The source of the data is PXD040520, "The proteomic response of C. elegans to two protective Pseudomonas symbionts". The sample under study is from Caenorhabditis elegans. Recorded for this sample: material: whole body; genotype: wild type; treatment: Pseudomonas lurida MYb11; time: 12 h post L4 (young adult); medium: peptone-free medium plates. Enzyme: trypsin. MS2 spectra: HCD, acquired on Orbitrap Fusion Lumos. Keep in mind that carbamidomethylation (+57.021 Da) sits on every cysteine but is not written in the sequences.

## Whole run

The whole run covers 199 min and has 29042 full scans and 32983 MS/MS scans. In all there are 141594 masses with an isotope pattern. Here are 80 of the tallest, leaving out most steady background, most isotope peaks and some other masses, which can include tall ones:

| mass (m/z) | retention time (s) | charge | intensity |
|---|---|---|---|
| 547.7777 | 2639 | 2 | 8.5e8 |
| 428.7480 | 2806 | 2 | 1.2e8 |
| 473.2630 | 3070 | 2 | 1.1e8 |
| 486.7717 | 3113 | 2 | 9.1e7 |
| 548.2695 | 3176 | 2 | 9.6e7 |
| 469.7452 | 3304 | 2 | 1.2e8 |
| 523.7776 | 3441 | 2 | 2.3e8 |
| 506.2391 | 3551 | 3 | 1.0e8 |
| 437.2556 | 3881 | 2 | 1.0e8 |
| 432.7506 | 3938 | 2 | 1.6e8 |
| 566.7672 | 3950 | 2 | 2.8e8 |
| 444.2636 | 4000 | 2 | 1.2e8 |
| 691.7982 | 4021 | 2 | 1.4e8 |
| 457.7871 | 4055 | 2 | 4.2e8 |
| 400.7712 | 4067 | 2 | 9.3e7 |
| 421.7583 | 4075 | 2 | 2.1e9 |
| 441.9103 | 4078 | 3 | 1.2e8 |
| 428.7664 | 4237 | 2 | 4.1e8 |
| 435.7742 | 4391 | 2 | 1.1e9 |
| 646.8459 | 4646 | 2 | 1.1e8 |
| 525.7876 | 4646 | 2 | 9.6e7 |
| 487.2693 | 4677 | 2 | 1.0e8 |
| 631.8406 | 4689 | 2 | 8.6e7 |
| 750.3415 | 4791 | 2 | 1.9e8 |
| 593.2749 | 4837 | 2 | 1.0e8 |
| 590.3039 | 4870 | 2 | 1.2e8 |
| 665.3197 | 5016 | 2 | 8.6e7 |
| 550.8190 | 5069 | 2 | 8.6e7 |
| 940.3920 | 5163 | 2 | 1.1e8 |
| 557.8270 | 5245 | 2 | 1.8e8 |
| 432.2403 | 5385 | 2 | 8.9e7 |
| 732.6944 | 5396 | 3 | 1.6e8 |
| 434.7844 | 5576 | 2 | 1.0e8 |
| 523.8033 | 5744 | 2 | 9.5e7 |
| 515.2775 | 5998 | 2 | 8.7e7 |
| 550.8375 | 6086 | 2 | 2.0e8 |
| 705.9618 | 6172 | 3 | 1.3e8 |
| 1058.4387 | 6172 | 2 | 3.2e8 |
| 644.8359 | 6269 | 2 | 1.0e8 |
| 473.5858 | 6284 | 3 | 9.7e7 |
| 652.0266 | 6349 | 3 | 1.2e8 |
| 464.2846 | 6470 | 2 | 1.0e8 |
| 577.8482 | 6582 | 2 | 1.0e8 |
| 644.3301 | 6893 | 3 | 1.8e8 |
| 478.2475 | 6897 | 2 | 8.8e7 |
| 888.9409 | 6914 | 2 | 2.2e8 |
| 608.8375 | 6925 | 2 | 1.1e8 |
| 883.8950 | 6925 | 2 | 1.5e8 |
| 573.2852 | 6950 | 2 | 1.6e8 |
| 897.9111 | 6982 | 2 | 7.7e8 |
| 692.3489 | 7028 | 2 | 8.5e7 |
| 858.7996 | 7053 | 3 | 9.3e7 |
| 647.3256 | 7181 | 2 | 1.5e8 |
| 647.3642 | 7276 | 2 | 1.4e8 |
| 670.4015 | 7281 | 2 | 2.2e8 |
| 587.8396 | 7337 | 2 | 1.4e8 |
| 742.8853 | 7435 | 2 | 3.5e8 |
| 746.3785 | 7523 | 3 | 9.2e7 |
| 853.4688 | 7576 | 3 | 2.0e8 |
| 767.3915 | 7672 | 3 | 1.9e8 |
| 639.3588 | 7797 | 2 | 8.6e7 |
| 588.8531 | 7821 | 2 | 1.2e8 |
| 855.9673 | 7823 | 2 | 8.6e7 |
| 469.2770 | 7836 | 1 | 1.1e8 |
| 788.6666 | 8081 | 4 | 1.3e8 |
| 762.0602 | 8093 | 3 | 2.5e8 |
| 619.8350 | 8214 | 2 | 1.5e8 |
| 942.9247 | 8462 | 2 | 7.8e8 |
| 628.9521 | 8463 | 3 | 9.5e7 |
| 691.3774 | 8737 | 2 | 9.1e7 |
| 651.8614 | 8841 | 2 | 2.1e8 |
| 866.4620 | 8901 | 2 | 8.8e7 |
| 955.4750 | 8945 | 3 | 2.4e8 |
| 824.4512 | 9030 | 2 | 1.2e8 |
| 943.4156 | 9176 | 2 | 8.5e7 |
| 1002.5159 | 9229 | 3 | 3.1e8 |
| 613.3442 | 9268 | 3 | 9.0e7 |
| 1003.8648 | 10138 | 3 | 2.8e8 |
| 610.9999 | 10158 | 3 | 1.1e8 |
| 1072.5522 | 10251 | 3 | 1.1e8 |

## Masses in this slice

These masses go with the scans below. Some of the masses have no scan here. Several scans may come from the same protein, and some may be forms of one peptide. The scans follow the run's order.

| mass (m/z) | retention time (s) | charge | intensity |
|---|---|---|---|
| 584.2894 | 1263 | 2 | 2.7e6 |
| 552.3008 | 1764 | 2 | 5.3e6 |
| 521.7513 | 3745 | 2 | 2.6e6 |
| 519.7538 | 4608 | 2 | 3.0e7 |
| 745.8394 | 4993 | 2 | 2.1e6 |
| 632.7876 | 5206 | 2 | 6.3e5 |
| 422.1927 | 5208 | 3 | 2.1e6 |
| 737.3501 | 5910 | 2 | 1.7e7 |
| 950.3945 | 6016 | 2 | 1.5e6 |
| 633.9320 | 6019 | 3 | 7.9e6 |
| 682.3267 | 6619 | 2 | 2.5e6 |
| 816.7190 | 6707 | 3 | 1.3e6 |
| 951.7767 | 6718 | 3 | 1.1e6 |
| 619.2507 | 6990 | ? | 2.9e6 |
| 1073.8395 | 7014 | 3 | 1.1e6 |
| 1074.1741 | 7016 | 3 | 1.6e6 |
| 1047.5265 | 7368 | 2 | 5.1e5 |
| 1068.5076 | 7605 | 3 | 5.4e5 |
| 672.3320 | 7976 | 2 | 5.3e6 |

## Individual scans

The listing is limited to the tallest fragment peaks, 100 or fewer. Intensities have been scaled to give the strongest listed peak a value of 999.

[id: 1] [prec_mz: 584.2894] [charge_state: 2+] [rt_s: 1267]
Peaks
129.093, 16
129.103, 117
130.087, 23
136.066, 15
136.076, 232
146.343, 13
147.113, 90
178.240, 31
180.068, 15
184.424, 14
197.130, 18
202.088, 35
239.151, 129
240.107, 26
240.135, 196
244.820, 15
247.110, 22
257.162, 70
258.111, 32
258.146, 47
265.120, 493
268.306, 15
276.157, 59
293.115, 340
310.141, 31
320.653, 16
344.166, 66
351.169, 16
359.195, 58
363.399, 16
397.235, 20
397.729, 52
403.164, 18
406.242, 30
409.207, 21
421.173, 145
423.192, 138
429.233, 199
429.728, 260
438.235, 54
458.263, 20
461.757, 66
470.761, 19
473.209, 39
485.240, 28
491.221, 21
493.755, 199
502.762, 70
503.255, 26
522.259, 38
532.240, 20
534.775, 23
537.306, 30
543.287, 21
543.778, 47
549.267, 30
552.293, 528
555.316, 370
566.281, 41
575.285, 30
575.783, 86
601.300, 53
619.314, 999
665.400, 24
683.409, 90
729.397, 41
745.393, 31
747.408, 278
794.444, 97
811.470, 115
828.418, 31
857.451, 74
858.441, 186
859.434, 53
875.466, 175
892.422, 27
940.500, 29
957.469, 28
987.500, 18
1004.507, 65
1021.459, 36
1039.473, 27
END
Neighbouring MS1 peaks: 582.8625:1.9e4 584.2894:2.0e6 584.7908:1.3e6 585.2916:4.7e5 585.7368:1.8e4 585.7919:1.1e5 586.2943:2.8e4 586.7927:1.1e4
Fragment assignments: 129.103 (y1-H2O), 130.087 (y1-NH3), 136.076 (Y immonium), 147.113 (y1), 197.130 (PV internal), 247.110 (VM[Oxidation] internal), 257.162 (QK internal), 258.111 (EQ internal), 258.146 (y2-H2O), 265.120 (a2), 276.157 (y2), 293.115 (b2), 344.166 (PVM[Oxidation] internal), 359.195 (y3-CH4SO), 403.164 (b3-H2O), 421.173 (b3), 423.192 (y3), 429.233 (y7-H2O^2), 429.728 (y7-NH3^2), 438.235 (y7^2), 458.263 (y4-CH4SO), 470.761 (y8-CH4SO^2), 473.209 (PVM[Oxidation]E internal), 493.755 (y8-H2O^2), 502.762 (y8^2), 522.259 (y4), 532.240 (b4-NH3), 549.267 (b4), 552.293 (parent-CH4SO^2), 555.316 (y5-CH4SO), 575.285 (parent-H2O^2), 575.783 (parent-NH3^2), 601.300 (y5-H2O), 619.314 (y5), 683.409 (y6-CH4SO), 729.397 (y6-H2O), 745.393 (b6), 747.408 (y6), 811.470 (y7-CH4SO), 857.451 (y7-H2O), 858.441 (y7-NH3), 875.466 (y7), 892.422 (b7), 957.469 (b8-CH4SO), 1004.507 (y8), 1021.459 (b8)
Peptide: YEQKPVM[Oxidation]EK
Certainty: almost certain
From: Vitellogenin-6 (vit-6, P18948)

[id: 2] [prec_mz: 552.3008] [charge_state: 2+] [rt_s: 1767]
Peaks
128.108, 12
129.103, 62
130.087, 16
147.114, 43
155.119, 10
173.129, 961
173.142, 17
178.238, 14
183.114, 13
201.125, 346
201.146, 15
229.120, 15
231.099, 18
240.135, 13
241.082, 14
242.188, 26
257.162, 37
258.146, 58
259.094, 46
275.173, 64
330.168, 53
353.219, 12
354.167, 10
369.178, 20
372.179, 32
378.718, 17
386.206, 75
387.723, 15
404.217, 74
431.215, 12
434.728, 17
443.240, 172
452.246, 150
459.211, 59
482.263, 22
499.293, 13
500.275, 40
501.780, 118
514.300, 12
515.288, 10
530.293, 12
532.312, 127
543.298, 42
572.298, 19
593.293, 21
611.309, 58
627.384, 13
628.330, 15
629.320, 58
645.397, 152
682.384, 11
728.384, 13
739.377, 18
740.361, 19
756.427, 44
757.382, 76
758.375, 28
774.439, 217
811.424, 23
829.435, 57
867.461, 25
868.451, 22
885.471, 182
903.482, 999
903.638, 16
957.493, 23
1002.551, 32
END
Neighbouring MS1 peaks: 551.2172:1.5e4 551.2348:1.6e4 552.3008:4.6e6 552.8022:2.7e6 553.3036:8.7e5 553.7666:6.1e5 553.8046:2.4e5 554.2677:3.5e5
Fragment assignments: 129.103 (y1-H2O), 130.087 (y1-NH3), 147.114 (y1), 173.129 (a2), 183.114 (b2-H2O), 201.125 (b2), 229.120 (VE internal), 231.099 (EE-CO internal), 241.082 (EE-H2O internal), 242.188 (LK internal), 257.162 (y2-H2O), 258.146 (y2-NH3), 259.094 (EE internal), 275.173 (y2), 330.168 (b3), 354.167 (EEL-H2O internal), 372.179 (EEL internal), 378.718 (y6-H2O^2), 386.206 (y3-H2O), 387.723 (y6^2), 404.217 (y3), 431.215 (a4), 443.240 (y7-H2O^2), 452.246 (y7^2), 459.211 (b4), 499.293 (LKEQ internal), 500.275 (EELK internal), 501.780 (y8^2), 514.300 (y4-H2O), 515.288 (y4-NH3), 532.312 (y4), 543.298 (parent-H2O^2), 572.298 (b5), 627.384 (y5-H2O), 645.397 (y5), 682.384 (b6-H2O), 756.427 (y6-H2O), 774.439 (y6), 811.424 (b7-H2O), 829.435 (b7), 885.471 (y7-H2O), 903.482 (y7), 957.493 (b8), 1002.551 (y8)
Peptide: TVEELKEQK
Certainty: almost certain
From: Vitellogenin-6 (vit-6, P18948)

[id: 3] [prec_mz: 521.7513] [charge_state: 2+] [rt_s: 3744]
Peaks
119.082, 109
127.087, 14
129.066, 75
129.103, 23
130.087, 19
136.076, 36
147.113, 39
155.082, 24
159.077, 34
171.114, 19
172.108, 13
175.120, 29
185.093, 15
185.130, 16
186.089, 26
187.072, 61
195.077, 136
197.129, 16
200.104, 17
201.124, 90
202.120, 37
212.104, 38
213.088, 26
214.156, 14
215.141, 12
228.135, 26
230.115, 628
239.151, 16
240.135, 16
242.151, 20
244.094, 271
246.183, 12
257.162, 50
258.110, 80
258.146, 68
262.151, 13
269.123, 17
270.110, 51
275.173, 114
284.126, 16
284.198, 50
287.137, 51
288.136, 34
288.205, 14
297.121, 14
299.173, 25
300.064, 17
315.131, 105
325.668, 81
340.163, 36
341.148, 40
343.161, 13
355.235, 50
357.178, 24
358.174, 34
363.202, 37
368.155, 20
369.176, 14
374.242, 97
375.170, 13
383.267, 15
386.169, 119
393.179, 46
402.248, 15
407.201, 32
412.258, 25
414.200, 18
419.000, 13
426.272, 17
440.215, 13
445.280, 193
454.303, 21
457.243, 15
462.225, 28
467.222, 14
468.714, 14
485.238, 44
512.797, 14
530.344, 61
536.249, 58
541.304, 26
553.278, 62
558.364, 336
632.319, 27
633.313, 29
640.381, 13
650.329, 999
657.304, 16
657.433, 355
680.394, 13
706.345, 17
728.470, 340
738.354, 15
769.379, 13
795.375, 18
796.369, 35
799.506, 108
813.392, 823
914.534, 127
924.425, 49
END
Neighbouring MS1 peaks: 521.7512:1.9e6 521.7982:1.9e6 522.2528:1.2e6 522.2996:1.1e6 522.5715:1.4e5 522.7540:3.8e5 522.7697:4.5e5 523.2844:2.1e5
Fragment assignments: 136.076 (Y immonium), 175.120 (y1), 202.120 (a2), 212.104 (b2-H2O), 213.088 (b2-NH3), 230.115 (b2), 262.151 (y2), 288.136 (PW[Trp->Kynurenin] internal), 325.668 (y5^2), 363.202 (y3), 375.170 (b3-H2O), 393.179 (b3), 407.201 (y6^2), 462.225 (y7-H2O^2), 536.249 (y4-NH3), 553.278 (y4), 632.319 (y5-H2O), 650.329 (y5), 795.375 (y6-H2O), 796.369 (y6-NH3), 813.392 (y6), 924.425 (y7-NH3)
Peptide: TQYPW[Trp->Kynurenin]TSR
Certainty: highly likely
From: Vitellogenin-6 (vit-6, P18948)

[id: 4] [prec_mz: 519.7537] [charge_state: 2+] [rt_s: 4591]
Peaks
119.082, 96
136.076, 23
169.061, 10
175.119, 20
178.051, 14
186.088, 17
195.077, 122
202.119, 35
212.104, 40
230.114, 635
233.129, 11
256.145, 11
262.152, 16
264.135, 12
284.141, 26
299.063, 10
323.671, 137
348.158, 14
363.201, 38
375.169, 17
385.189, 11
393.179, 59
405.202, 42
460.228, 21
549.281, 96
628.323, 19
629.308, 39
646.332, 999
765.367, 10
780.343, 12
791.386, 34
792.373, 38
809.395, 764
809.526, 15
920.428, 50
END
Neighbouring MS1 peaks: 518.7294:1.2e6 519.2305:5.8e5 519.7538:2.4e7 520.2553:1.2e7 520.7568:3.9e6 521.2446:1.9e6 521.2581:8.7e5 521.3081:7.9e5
Relative to scan 3, this peptide measures about 4.00 Da lighter. Shared peaks include that scan's b2, b3, y1, y2 and y3. Shifted by that mass, divided by the ion's charge: scan 3's y4 to 549.281, y5 to 646.332, y5^2 to 323.671, y6 to 809.395, y6^2 to 405.202.
Fragment assignments: 136.076 (Y immonium), 175.119 (y1), 202.119 (a2), 212.104 (b2-H2O), 230.114 (b2), 256.145 (PW-CO internal), 262.152 (y2), 284.141 (PW internal), 323.671 (y5^2), 363.201 (y3), 375.169 (b3-H2O), 385.189 (PWT internal), 393.179 (b3), 405.202 (y6^2), 460.228 (y7-H2O^2), 549.281 (y4), 628.323 (y5-H2O), 629.308 (y5-NH3), 646.332 (y5), 791.386 (y6-H2O), 792.373 (y6-NH3), 809.395 (y6), 920.428 (y7-NH3)
Peptide: TQYPWTSR
Certainty: almost certain
From: Vitellogenin-6 (vit-6, P18948)

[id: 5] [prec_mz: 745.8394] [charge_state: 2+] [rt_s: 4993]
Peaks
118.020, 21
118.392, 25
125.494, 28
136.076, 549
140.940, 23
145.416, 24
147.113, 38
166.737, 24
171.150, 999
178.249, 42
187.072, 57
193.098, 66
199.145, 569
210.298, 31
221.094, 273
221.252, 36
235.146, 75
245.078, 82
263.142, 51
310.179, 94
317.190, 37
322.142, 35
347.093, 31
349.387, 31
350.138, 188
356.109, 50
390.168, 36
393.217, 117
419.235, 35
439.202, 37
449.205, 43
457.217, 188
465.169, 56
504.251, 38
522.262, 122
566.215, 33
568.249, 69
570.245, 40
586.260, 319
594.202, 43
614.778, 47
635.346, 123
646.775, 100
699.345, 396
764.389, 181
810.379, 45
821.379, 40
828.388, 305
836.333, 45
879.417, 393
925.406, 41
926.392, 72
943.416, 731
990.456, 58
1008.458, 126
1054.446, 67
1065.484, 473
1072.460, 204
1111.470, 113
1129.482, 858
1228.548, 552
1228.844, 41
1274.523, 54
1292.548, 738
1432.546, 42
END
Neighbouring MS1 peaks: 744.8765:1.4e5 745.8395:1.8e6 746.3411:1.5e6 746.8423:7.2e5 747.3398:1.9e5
Fragment assignments: 136.076 (Y immonium), 147.113 (y1), 171.150 (a2), 187.072 (GE internal), 193.098 (YG-CO internal), 199.145 (b2), 221.094 (YG internal), 235.146 (VY-CO internal), 245.078 (EN[Deamidated] internal), 263.142 (VY internal), 310.179 (y2), 350.138 (YGE internal), 393.217 (y3-CH4SO), 419.235 (b4), 439.202 (y3-H2O), 449.205 (VYGE internal), 457.217 (y3), 465.169 (YGEN[Deamidated] internal), 522.262 (y4-CH4SO), 568.249 (y4-H2O), 586.260 (y4), 614.778 (y10-CH4SO^2), 635.346 (y5-CH4SO), 646.775 (y10^2), 699.345 (y5), 764.389 (y6-CH4SO), 810.379 (y6-H2O), 828.388 (y6), 879.417 (y7-CH4SO), 925.406 (y7-H2O), 926.392 (y7-NH3), 943.416 (y7), 1008.458 (y8-CH4SO), 1054.446 (y8-H2O), 1065.484 (y9-CH4SO), 1072.460 (y8), 1111.470 (y9-H2O), 1129.482 (y9), 1228.548 (y10-CH4SO), 1292.548 (y10)
Peptide: VVYGEN[Deamidated]EIEM[Oxidation]YK
Certainty: almost certain
From: Vitellogenin-6 (vit-6, P18948)

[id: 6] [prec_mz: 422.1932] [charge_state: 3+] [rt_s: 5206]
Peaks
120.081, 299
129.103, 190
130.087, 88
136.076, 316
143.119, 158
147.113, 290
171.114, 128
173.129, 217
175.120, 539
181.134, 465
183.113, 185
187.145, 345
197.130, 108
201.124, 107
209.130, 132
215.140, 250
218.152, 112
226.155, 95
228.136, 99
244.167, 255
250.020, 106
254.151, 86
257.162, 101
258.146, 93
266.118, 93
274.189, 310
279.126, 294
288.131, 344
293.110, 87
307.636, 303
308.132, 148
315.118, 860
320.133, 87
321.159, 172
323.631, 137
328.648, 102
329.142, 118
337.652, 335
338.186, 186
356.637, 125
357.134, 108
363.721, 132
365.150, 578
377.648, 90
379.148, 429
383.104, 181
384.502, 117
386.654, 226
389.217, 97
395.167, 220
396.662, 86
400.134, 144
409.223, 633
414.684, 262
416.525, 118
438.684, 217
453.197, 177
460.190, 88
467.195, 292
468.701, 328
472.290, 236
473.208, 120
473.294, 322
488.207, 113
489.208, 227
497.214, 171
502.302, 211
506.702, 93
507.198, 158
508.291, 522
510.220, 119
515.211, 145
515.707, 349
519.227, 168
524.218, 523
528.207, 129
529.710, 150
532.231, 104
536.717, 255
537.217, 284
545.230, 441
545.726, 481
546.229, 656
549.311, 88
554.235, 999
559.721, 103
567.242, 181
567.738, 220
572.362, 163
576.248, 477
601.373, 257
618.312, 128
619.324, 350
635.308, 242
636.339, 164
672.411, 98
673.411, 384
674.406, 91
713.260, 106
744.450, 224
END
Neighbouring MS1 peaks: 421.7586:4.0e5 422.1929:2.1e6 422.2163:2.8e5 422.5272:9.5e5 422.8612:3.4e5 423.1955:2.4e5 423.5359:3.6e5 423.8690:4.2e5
Fragment assignments: 120.081 (F immonium), 136.076 (Y immonium), 175.120 (y1), 228.136 (b2), 321.159 (y2-NH3), 338.186 (y2), 384.502 (y9^3), 386.654 (y6-NH3^2), 395.167 (y6^2), 409.223 (y3), 416.525 (parent-NH3^3), 460.190 (y7-NH3^2), 468.701 (y7^2), 508.291 (y4), 510.220 (y8-H2O^2), 519.227 (y8^2), 567.242 (y9-H2O^2), 567.738 (y9-NH3^2), 576.248 (y9^2), 619.324 (y5-NH3)
Peptide: INTFDQVAYR + a calcium ion in place of two protons (+37.947 Da) (site open)
Certainty: highly likely
From: Vitellogenin-6 (vit-6, P18948)

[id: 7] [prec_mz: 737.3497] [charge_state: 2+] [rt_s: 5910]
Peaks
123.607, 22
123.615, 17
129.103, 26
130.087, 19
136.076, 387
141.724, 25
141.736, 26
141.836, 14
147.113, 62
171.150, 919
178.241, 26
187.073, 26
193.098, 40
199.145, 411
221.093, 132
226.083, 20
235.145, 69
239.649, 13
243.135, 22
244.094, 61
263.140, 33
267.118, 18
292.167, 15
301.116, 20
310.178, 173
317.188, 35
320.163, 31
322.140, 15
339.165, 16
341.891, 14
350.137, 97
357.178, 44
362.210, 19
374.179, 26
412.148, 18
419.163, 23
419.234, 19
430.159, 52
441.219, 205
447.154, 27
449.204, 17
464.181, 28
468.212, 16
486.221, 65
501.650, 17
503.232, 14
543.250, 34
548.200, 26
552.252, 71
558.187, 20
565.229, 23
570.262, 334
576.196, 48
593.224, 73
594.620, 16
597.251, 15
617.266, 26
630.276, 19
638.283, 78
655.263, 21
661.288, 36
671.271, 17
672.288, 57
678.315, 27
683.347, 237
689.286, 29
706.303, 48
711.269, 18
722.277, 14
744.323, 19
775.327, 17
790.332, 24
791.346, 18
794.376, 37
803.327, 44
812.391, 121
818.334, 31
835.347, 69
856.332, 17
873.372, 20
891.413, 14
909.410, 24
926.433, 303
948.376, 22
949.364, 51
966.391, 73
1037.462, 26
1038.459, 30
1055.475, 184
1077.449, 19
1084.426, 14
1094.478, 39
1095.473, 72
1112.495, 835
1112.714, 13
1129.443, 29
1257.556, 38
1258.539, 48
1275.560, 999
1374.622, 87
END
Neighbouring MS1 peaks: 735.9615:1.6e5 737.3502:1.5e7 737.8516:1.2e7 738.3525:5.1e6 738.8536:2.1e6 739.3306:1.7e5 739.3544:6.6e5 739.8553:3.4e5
Against scan 5, the neutral mass is about 16.98 Da lighter. Recurring here: that scan's b2, b4, y1 and y2. Shifted by that mass, divided by the ion's charge: that scan's y7 to 926.433, y8 to 1055.475, y9 to 1112.495, y10 to 1275.560, y10^2 to 638.283.
Fragment assignments: 129.103 (y1-H2O), 130.087 (y1-NH3), 136.076 (Y immonium), 147.113 (y1), 171.150 (a2), 187.073 (GE internal), 193.098 (YG-CO internal), 199.145 (b2), 221.093 (YG internal), 226.083 (EN-H2O internal), 235.145 (VY-CO internal), 243.135 (EI internal), 244.094 (EN internal), 263.140 (VY internal), 292.167 (y2-H2O), 301.116 (GEN internal), 310.178 (y2), 320.163 (VYG internal), 339.165 (NEI-H2O internal), 350.137 (YGE internal), 357.178 (NEI internal), 362.210 (b3), 374.179 (IEM internal), 419.234 (b4), 430.159 (GENE internal), 441.219 (y3), 449.204 (VYGE internal), 464.181 (YGEN internal), 486.221 (ENEI internal), 552.252 (y4-H2O), 570.262 (y4), 638.283 (y10^2), 683.347 (y5), 794.376 (y6-H2O), 812.391 (y6), 909.410 (y7-NH3), 926.433 (y7), 1037.462 (y8-H2O), 1038.459 (y8-NH3), 1055.475 (y8), 1094.478 (y9-H2O), 1095.473 (y9-NH3), 1112.495 (y9), 1257.556 (y10-H2O), 1258.539 (y10-NH3), 1275.560 (y10), 1374.622 (y11)
Peptide: VVYGENEIEMYK
Certainty: almost certain
From: Vitellogenin-6 (vit-6, P18948)

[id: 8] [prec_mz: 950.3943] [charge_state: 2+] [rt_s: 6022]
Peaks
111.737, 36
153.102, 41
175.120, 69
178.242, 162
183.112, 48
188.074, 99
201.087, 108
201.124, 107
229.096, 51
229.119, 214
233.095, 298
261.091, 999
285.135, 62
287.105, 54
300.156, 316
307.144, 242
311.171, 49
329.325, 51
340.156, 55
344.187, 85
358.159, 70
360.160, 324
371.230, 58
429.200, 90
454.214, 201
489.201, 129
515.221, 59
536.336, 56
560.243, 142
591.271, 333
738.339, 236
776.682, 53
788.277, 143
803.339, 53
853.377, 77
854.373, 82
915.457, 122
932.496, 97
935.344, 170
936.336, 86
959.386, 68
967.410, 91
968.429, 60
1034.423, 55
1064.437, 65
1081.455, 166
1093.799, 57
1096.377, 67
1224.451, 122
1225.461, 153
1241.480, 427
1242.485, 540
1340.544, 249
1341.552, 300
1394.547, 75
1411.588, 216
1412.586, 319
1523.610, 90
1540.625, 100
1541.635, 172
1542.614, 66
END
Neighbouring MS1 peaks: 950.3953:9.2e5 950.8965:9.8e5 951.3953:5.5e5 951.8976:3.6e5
Fragment assignments: 201.087 (EA internal), 201.124 (EV-CO internal), 229.096 (NN internal), 229.119 (EV internal), 233.095 (a2), 261.091 (b2), 285.135 (FH internal), 300.156 (VEA internal), 307.144 (y2), 358.159 (EVE internal), 360.160 (b3), 429.200 (EVEA internal), 454.214 (y3), 489.201 (b4), 560.243 (b5), 591.271 (y4), 738.339 (y5), 967.410 (y7), 1064.437 (y8-NH3), 1081.455 (y8), 1224.451 (y9-NH3), 1225.461 (y9-NH3 M+1), 1241.480 (y9), 1242.485 (y9 M+1), 1340.544 (y10), 1341.552 (y10 M+1), 1411.588 (y11), 1412.586 (y11 M+1), 1523.610 (y12-NH3), 1540.625 (y12), 1541.635 (y12 M+1)
Peptide: MEVEAVCNNDFHFCK
Certainty: almost certain
From: Vitellogenin-6 (vit-6, P18948)

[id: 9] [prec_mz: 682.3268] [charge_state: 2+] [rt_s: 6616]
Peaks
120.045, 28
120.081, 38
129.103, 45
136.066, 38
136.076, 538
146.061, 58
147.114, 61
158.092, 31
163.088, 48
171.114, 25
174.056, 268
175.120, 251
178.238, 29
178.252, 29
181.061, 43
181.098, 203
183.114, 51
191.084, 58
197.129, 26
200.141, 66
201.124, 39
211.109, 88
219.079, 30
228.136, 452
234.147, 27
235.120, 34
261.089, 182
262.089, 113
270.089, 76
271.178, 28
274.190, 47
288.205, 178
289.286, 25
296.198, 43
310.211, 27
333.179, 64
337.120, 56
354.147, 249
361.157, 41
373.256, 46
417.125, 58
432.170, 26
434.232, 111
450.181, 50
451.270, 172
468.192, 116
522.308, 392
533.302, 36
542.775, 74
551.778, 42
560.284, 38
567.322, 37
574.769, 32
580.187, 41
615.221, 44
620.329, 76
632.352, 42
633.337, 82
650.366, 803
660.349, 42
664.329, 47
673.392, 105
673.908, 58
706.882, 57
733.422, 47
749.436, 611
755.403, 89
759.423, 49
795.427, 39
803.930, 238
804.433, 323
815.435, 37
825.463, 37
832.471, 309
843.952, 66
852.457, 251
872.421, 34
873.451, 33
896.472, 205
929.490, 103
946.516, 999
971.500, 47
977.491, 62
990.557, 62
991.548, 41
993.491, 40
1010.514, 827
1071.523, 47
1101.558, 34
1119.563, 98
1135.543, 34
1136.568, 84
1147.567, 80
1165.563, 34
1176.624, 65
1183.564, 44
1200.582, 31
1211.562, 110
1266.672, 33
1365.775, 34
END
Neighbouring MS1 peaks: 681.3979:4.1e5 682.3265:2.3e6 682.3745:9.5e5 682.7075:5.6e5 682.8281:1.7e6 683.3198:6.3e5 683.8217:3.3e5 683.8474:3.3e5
Fragment assignments: 136.076 (Y immonium), 158.092 (y1-NH3), 175.120 (y1), 200.141 (VQ-CO internal), 228.136 (VQ internal), 262.089 (NM[Oxidation] internal), 271.178 (y2-NH3), 288.205 (y2), 354.147 (b2), 361.157 (NM[Oxidation]V internal), 450.181 (b3-H2O), 451.270 (y3), 468.192 (b3), 522.308 (y4), 615.221 (b4), 633.337 (y5-NH3), 650.366 (y5), 749.436 (y6), 832.471 (y7-CH4SO), 896.472 (y7), 946.516 (y8-CH4SO), 993.491 (y8-NH3), 1010.514 (y8), 1183.564 (y9-NH3), 1200.582 (y9)
Peptide: YW[Trp->Kynurenin]NM[Oxidation]VQAYLR
Certainty: highly likely
From: Vitellogenin-6 (vit-6, P18948)

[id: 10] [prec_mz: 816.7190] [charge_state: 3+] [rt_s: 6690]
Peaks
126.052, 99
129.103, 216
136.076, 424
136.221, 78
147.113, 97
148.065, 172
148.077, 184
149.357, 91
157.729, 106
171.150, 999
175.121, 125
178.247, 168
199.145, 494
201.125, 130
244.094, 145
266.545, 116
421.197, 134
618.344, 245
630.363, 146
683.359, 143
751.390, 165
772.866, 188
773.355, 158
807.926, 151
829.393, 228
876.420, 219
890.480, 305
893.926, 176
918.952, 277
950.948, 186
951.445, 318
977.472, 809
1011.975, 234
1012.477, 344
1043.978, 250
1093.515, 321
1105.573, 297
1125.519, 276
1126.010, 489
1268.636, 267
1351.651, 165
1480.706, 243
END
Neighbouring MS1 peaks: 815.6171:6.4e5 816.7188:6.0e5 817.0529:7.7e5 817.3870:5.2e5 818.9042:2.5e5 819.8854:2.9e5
Fragment assignments: 136.076 (Y immonium), 171.150 (a2), 175.121 (y1), 199.145 (b2), 244.094 (EN internal), 618.344 (y5), 772.866 (y12^2), 773.355 (b7-H2O), 829.393 (y13^2), 876.420 (y7), 893.926 (y14^2), 918.952 (y15-CH4SO^2), 950.948 (y15^2), 951.445 (y15^2 M+1), 977.472 (y8), 1011.975 (y17-CH4SO^2), 1012.477 (y17-CH4SO^2 M+1), 1043.978 (y17^2), 1093.515 (y18-CH4SO^2), 1105.573 (y9), 1125.519 (y18^2), 1268.636 (y10)
Peptide: VVYGENEIEM[Oxidation]YKTEEGLICR
Certainty: almost certain
From: Vitellogenin-6 (vit-6, P18948)

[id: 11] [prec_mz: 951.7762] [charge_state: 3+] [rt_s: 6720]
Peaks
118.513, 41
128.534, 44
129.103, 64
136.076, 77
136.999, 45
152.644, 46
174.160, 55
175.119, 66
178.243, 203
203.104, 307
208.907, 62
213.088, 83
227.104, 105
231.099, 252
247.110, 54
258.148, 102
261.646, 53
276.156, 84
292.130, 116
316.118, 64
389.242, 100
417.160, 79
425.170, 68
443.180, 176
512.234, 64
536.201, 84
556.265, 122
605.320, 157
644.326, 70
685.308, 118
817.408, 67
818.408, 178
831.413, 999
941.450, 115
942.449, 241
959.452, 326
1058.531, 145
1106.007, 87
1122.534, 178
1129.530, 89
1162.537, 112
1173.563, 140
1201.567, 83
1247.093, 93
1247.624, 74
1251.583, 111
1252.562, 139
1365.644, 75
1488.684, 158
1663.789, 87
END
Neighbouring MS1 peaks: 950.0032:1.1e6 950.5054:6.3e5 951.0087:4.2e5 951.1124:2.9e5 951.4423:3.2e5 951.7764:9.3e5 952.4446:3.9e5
Fragment assignments: 129.103 (y1-H2O), 136.076 (Y immonium), 203.104 (a2), 213.088 (b2-H2O), 227.104 (PE internal), 231.099 (b2), 258.148 (y2-H2O), 276.156 (y2), 292.130 (YQ internal), 316.118 (EEG internal), 389.242 (y3), 417.160 (b4), 443.180 (PESE internal), 512.234 (b5-H2O), 556.265 (PESEI internal), 605.320 (y5), 685.308 (PESEIE internal), 831.413 (y7), 941.450 (b8-H2O), 942.449 (b8-NH3), 959.452 (b8), 1058.531 (b9), 1122.534 (y9), 1173.563 (b10), 1247.093 (y21^2), 1251.583 (y10), 1488.684 (b13)
Peptide: TEEGLICRVN[Deamidated]GEEIEYQPESEIEK as its M+1 isotope
Certainty: highly likely
From: Vitellogenin-6 (vit-6, P18948)

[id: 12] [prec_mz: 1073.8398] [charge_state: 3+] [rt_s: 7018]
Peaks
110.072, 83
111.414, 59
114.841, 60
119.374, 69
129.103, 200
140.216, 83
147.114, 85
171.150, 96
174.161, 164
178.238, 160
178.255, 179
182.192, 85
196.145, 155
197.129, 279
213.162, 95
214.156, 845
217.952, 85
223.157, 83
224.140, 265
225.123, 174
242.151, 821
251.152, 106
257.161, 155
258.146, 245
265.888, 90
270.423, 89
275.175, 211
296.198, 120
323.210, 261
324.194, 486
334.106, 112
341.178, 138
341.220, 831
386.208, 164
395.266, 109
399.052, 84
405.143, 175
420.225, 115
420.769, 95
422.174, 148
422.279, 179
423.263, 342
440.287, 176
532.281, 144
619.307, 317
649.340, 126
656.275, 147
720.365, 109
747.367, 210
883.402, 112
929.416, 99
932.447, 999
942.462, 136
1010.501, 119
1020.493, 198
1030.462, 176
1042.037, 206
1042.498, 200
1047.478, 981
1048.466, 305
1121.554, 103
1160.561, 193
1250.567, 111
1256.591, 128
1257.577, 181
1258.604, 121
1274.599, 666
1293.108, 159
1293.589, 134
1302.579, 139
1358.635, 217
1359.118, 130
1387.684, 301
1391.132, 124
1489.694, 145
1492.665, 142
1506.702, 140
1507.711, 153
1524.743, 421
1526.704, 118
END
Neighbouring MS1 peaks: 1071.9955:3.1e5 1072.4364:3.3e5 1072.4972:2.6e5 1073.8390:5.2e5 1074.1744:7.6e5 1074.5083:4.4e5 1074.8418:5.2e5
Fragment assignments: 110.072 (H immonium), 129.103 (y1-H2O), 147.114 (y1), 213.162 (LV internal), 214.156 (a2), 223.157 (IH-CO internal), 224.140 (b2-H2O), 225.123 (b2-NH3), 242.151 (b2), 251.152 (IH internal), 257.161 (y2-H2O), 258.146 (y2-NH3), 275.175 (y2), 323.210 (b3-H2O), 324.194 (b3-NH3), 334.106 (GEM[Oxidation] internal), 341.220 (b3), 386.208 (y3-H2O), 422.279 (b4-H2O), 423.263 (b4-NH3), 440.287 (b4), 532.281 (y4), 619.307 (y5), 747.367 (y6), 932.447 (y8), 1047.478 (y9), 1160.561 (y10), 1256.591 (y11-H2O), 1257.577 (y11-NH3), 1274.599 (y11), 1387.684 (y12), 1489.694 (y26^2), 1507.711 (y13-NH3), 1524.743 (y13)
Peptide: QLVVMGEM[Oxidation]NYGENTIHININ[Deamidated]GQQSQEQK
Certainty: more likely than not
Other possibilities: QLVVM[Oxidation]GEMNYGENTIHININ[Deamidated]GQQSQEQK (less likely)
The site of the modification is ambiguous.
From: Vitellogenin-6 (vit-6, P18948)

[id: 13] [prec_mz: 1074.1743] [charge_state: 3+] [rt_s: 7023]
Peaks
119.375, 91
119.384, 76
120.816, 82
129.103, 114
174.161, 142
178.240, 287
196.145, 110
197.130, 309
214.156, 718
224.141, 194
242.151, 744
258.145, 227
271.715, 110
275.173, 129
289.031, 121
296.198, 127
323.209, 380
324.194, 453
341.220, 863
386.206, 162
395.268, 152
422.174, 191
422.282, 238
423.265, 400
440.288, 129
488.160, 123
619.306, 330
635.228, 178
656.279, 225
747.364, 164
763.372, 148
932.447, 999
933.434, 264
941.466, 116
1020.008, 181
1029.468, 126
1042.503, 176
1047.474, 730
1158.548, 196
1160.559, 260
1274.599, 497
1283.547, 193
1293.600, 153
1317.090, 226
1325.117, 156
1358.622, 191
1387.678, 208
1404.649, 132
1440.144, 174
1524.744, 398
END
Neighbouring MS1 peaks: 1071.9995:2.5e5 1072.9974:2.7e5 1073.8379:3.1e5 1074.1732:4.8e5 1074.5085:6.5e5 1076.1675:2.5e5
Fragment assignments: 129.103 (y1-H2O), 214.156 (a2), 224.141 (b2-H2O), 242.151 (b2), 258.145 (y2-NH3), 275.173 (y2), 323.209 (b3-H2O), 324.194 (b3-NH3), 341.220 (b3), 386.206 (y3-H2O), 422.282 (b4-H2O), 423.265 (b4-NH3), 440.288 (b4), 619.306 (y5), 747.364 (y6), 932.447 (y8), 1029.468 (y9-H2O), 1047.474 (y9), 1158.548 (y20^2), 1160.559 (y10), 1274.599 (y11), 1317.090 (y23^2), 1387.678 (y12), 1440.144 (y25^2), 1524.744 (y13)
Peptide: QLVVM[Oxidation]GEMNYGENTIHININ[Deamidated]GQQSQEQK as its M+1 isotope
Certainty: highly likely
From: Vitellogenin-6 (vit-6, P18948)

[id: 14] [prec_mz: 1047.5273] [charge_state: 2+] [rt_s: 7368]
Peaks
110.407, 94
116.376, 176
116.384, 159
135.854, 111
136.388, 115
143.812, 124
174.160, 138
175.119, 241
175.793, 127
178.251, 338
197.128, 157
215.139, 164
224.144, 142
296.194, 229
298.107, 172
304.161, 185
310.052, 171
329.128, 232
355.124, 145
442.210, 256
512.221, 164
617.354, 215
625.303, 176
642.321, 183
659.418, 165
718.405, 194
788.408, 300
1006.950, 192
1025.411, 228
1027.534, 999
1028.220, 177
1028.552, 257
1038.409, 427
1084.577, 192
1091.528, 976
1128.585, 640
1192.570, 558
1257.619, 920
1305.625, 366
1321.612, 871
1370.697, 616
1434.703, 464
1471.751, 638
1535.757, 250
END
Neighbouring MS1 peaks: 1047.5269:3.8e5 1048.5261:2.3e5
Fragment assignments: 175.119 (y1), 197.128 (b2-H2O), 215.139 (b2), 296.194 (b3-H2O), 304.161 (y2), 617.354 (y5), 642.321 (b6-H2O), 718.405 (y6), 1027.534 (y9-CH4SO), 1091.528 (y9), 1128.585 (y10-CH4SO), 1192.570 (y10), 1257.619 (y11-CH4SO), 1321.612 (y11), 1434.703 (y12), 1471.751 (y13-CH4SO), 1535.757 (y13)
Peptide: LTVNMTIETPM[Oxidation]ETTVLER
Certainty: almost certain
From: Vitellogenin-6 (vit-6, P18948)

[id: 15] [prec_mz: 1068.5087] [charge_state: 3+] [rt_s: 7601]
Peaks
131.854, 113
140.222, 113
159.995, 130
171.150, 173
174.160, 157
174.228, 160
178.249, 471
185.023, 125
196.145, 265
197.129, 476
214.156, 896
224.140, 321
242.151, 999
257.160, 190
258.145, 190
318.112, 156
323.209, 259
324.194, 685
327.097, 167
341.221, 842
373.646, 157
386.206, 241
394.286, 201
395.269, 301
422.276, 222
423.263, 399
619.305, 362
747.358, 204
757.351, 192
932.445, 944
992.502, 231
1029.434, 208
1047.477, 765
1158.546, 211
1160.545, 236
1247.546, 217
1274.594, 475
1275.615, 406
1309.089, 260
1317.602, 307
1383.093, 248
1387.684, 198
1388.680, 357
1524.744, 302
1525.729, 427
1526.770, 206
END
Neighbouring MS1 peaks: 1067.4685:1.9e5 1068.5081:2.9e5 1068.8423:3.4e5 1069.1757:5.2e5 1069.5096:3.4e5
Fragment assignments: 214.156 (a2), 224.140 (b2-H2O), 242.151 (b2), 257.160 (y2-H2O), 258.145 (y2-NH3), 318.112 (MGE internal), 323.209 (b3-H2O), 324.194 (b3-NH3), 341.221 (b3), 386.206 (y3-H2O), 422.276 (b4-H2O), 423.263 (b4-NH3), 619.305 (y5), 747.358 (y6), 932.445 (y8), 1047.477 (y9), 1158.546 (y20^2), 1160.545 (y10), 1274.594 (y11), 1387.684 (y12), 1524.744 (y13)
Peptide: QLVVMGEMNYGENTIHININ[Deamidated]GQQSQEQK
Certainty: highly likely
From: Vitellogenin-6 (vit-6, P18948)

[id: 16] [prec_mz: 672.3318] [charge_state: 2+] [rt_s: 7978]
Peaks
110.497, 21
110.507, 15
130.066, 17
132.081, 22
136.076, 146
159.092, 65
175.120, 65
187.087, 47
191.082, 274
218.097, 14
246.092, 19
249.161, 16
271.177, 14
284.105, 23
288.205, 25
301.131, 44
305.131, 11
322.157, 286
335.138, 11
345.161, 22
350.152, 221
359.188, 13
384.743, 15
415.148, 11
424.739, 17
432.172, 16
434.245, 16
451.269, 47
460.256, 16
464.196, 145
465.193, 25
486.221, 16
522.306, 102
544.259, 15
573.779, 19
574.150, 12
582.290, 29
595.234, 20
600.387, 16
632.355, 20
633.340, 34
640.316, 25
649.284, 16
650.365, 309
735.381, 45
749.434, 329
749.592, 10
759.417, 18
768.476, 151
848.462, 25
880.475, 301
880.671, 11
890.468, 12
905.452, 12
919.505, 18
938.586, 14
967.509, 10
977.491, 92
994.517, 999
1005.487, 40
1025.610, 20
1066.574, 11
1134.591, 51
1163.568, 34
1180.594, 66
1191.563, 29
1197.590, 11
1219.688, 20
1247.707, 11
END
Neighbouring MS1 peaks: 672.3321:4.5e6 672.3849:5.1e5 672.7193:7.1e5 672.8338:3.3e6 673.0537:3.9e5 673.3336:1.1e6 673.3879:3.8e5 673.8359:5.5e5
Compared with scan 9, the neutral mass is about 19.99 Da lighter. Shared peaks include that scan's y1, y2, y3, y4, y5 and y6. Moved by the same mass: that scan's b4 to 595.234, y9 to 1180.594.
Fragment assignments: 136.076 (Y immonium), 159.092 (W immonium), 175.120 (y1), 218.097 (NM-CO internal), 246.092 (NM internal), 271.177 (y2-NH3), 288.205 (y2), 301.131 (WN internal), 322.157 (a2), 345.161 (NMV internal), 350.152 (b2), 432.172 (WNM internal), 434.245 (y3-NH3), 451.269 (y3), 464.196 (b3), 522.306 (y4), 582.290 (y9-NH3^2), 595.234 (b4), 633.340 (y5-NH3), 650.365 (y5), 749.434 (y6), 880.475 (y7), 977.491 (y8-NH3), 994.517 (y8), 1163.568 (y9-NH3), 1180.594 (y9)
Peptide: YWNMVQAYLR
Certainty: almost certain
From: Vitellogenin-6 (vit-6, P18948)

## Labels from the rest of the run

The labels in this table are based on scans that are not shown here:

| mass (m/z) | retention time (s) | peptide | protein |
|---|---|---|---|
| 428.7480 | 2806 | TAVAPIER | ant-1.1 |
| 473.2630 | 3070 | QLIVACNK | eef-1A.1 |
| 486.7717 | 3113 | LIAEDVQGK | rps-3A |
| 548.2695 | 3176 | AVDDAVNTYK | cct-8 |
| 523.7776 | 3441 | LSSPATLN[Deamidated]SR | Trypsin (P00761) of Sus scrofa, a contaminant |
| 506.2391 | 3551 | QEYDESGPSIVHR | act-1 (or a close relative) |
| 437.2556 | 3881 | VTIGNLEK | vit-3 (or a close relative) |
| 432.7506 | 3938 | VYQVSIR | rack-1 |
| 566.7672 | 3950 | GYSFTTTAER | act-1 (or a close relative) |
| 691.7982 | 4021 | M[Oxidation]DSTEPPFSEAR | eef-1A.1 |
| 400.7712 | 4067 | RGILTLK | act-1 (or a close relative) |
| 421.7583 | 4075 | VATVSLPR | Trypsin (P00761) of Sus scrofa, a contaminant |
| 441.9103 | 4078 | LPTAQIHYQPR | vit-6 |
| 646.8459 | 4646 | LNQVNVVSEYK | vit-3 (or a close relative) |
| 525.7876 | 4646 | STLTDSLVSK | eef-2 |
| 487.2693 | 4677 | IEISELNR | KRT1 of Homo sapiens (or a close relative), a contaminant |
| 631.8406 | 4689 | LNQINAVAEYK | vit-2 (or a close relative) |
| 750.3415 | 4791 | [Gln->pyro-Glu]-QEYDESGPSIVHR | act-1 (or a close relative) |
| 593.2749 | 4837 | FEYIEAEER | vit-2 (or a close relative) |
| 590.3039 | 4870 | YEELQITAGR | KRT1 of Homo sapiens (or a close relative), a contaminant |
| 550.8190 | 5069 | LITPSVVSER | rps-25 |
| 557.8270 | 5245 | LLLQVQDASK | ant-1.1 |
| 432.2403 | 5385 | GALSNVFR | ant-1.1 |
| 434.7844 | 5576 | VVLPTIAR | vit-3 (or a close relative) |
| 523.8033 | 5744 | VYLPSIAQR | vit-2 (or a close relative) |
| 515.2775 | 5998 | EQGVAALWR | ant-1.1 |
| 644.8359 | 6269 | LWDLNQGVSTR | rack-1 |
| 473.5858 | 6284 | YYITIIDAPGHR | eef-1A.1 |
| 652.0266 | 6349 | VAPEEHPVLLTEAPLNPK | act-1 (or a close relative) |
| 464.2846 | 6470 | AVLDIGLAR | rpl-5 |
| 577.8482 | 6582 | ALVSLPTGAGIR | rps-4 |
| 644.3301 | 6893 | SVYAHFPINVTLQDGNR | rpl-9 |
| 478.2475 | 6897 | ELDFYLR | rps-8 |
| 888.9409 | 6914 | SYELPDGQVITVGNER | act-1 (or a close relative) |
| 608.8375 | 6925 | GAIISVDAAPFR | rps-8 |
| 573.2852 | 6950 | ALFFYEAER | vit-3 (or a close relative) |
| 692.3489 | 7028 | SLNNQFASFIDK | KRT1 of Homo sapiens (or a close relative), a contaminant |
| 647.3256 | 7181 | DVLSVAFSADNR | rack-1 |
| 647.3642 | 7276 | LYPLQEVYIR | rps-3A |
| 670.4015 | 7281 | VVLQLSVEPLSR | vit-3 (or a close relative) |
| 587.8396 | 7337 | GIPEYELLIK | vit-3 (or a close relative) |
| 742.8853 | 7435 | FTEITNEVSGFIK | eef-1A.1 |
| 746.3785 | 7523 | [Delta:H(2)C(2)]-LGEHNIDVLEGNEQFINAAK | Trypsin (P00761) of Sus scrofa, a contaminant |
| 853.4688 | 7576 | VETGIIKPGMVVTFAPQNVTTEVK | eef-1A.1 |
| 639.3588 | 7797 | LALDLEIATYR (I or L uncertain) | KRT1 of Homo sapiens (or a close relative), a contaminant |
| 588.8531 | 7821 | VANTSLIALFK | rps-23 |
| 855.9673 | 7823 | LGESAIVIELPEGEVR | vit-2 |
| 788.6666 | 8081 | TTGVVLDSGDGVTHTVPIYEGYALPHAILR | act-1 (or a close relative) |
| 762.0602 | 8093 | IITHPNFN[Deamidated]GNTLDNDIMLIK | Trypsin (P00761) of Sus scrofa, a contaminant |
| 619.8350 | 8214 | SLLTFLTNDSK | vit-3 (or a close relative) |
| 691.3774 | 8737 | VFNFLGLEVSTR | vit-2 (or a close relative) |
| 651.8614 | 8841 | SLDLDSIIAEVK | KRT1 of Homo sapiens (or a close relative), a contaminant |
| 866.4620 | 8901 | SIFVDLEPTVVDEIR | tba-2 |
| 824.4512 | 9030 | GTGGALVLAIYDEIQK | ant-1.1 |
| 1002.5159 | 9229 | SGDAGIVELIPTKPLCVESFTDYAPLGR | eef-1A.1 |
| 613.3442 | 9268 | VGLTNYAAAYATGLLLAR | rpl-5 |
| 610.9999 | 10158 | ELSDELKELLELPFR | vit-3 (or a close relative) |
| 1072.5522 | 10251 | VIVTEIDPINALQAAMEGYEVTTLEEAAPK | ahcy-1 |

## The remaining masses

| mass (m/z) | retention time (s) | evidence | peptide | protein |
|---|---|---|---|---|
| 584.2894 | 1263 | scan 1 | YEQKPVM[Oxidation]EK | vit-6 |
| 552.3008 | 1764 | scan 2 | TVEELKEQK | vit-6 |
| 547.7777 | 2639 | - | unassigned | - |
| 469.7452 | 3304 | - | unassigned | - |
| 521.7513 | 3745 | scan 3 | TQYPW[Trp->Kynurenin]TSR | vit-6 |
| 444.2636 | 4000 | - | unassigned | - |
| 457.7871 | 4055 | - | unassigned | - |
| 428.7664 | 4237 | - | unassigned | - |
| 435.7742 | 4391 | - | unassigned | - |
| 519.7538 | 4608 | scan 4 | TQYPWTSR | vit-6 |
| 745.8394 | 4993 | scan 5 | VVYGEN[Deamidated]EIEM[Oxidation]YK | vit-6 |
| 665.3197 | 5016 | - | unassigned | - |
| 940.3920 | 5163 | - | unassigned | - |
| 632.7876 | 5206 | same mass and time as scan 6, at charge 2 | INTFDQVAYR plus a calcium ion in place of two protons (+37.947 Da), site not determined | vit-6 |
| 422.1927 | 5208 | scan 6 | INTFDQVAYR with a calcium ion in place of two protons (+37.947 Da); the site is not settled | vit-6 |
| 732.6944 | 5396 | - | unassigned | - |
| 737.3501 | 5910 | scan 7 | VVYGENEIEMYK | vit-6 |
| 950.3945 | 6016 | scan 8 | MEVEAVCNNDFHFCK | vit-6 |
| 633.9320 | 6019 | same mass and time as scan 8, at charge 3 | MEVEAVCNNDFHFCK | vit-6 |
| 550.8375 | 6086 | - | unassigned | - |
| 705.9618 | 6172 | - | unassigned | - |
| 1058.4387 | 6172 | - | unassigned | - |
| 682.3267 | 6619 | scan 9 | YW[Trp->Kynurenin]NM[Oxidation]VQAYLR | vit-6 |
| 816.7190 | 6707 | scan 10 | VVYGENEIEM[Oxidation]YKTEEGLICR | vit-6 |
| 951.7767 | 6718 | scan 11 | TEEGLICRVN[Deamidated]GEEIEYQPESEIEK as its M+1 isotope | vit-6 |
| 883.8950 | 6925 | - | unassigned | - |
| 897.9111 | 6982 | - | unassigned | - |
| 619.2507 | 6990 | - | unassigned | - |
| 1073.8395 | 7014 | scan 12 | QLVVMGEM[Oxidation]NYGENTIHININ[Deamidated]GQQSQEQK (site uncertain) | vit-6 |
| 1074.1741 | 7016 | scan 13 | QLVVM[Oxidation]GEMNYGENTIHININ[Deamidated]GQQSQEQK as its M+1 isotope | vit-6 |
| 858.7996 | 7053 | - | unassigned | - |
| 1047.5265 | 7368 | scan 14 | LTVNMTIETPM[Oxidation]ETTVLER | vit-6 |
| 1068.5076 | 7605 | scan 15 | QLVVMGEMNYGENTIHININ[Deamidated]GQQSQEQK | vit-6 |
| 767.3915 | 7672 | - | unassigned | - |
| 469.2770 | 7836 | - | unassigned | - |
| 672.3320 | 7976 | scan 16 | YWNMVQAYLR | vit-6 |
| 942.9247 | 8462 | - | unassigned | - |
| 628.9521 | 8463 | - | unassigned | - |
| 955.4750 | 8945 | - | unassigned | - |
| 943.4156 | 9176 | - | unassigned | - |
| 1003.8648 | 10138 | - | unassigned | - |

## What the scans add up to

- Scans 1, 2, 3, 4, 5, 6, 7, 8, 9, 10, 11, 12, 13, 14, 15 and 16: 11 peptides of Vitellogenin-6 (vit-6, P18948). These scans cover residues 1126-1140, 1162-1170, 1173-1200, 1243-1260, 1285-1302, 1323-1331, 1349-1358 and 1399-1434 of its 1651 residues.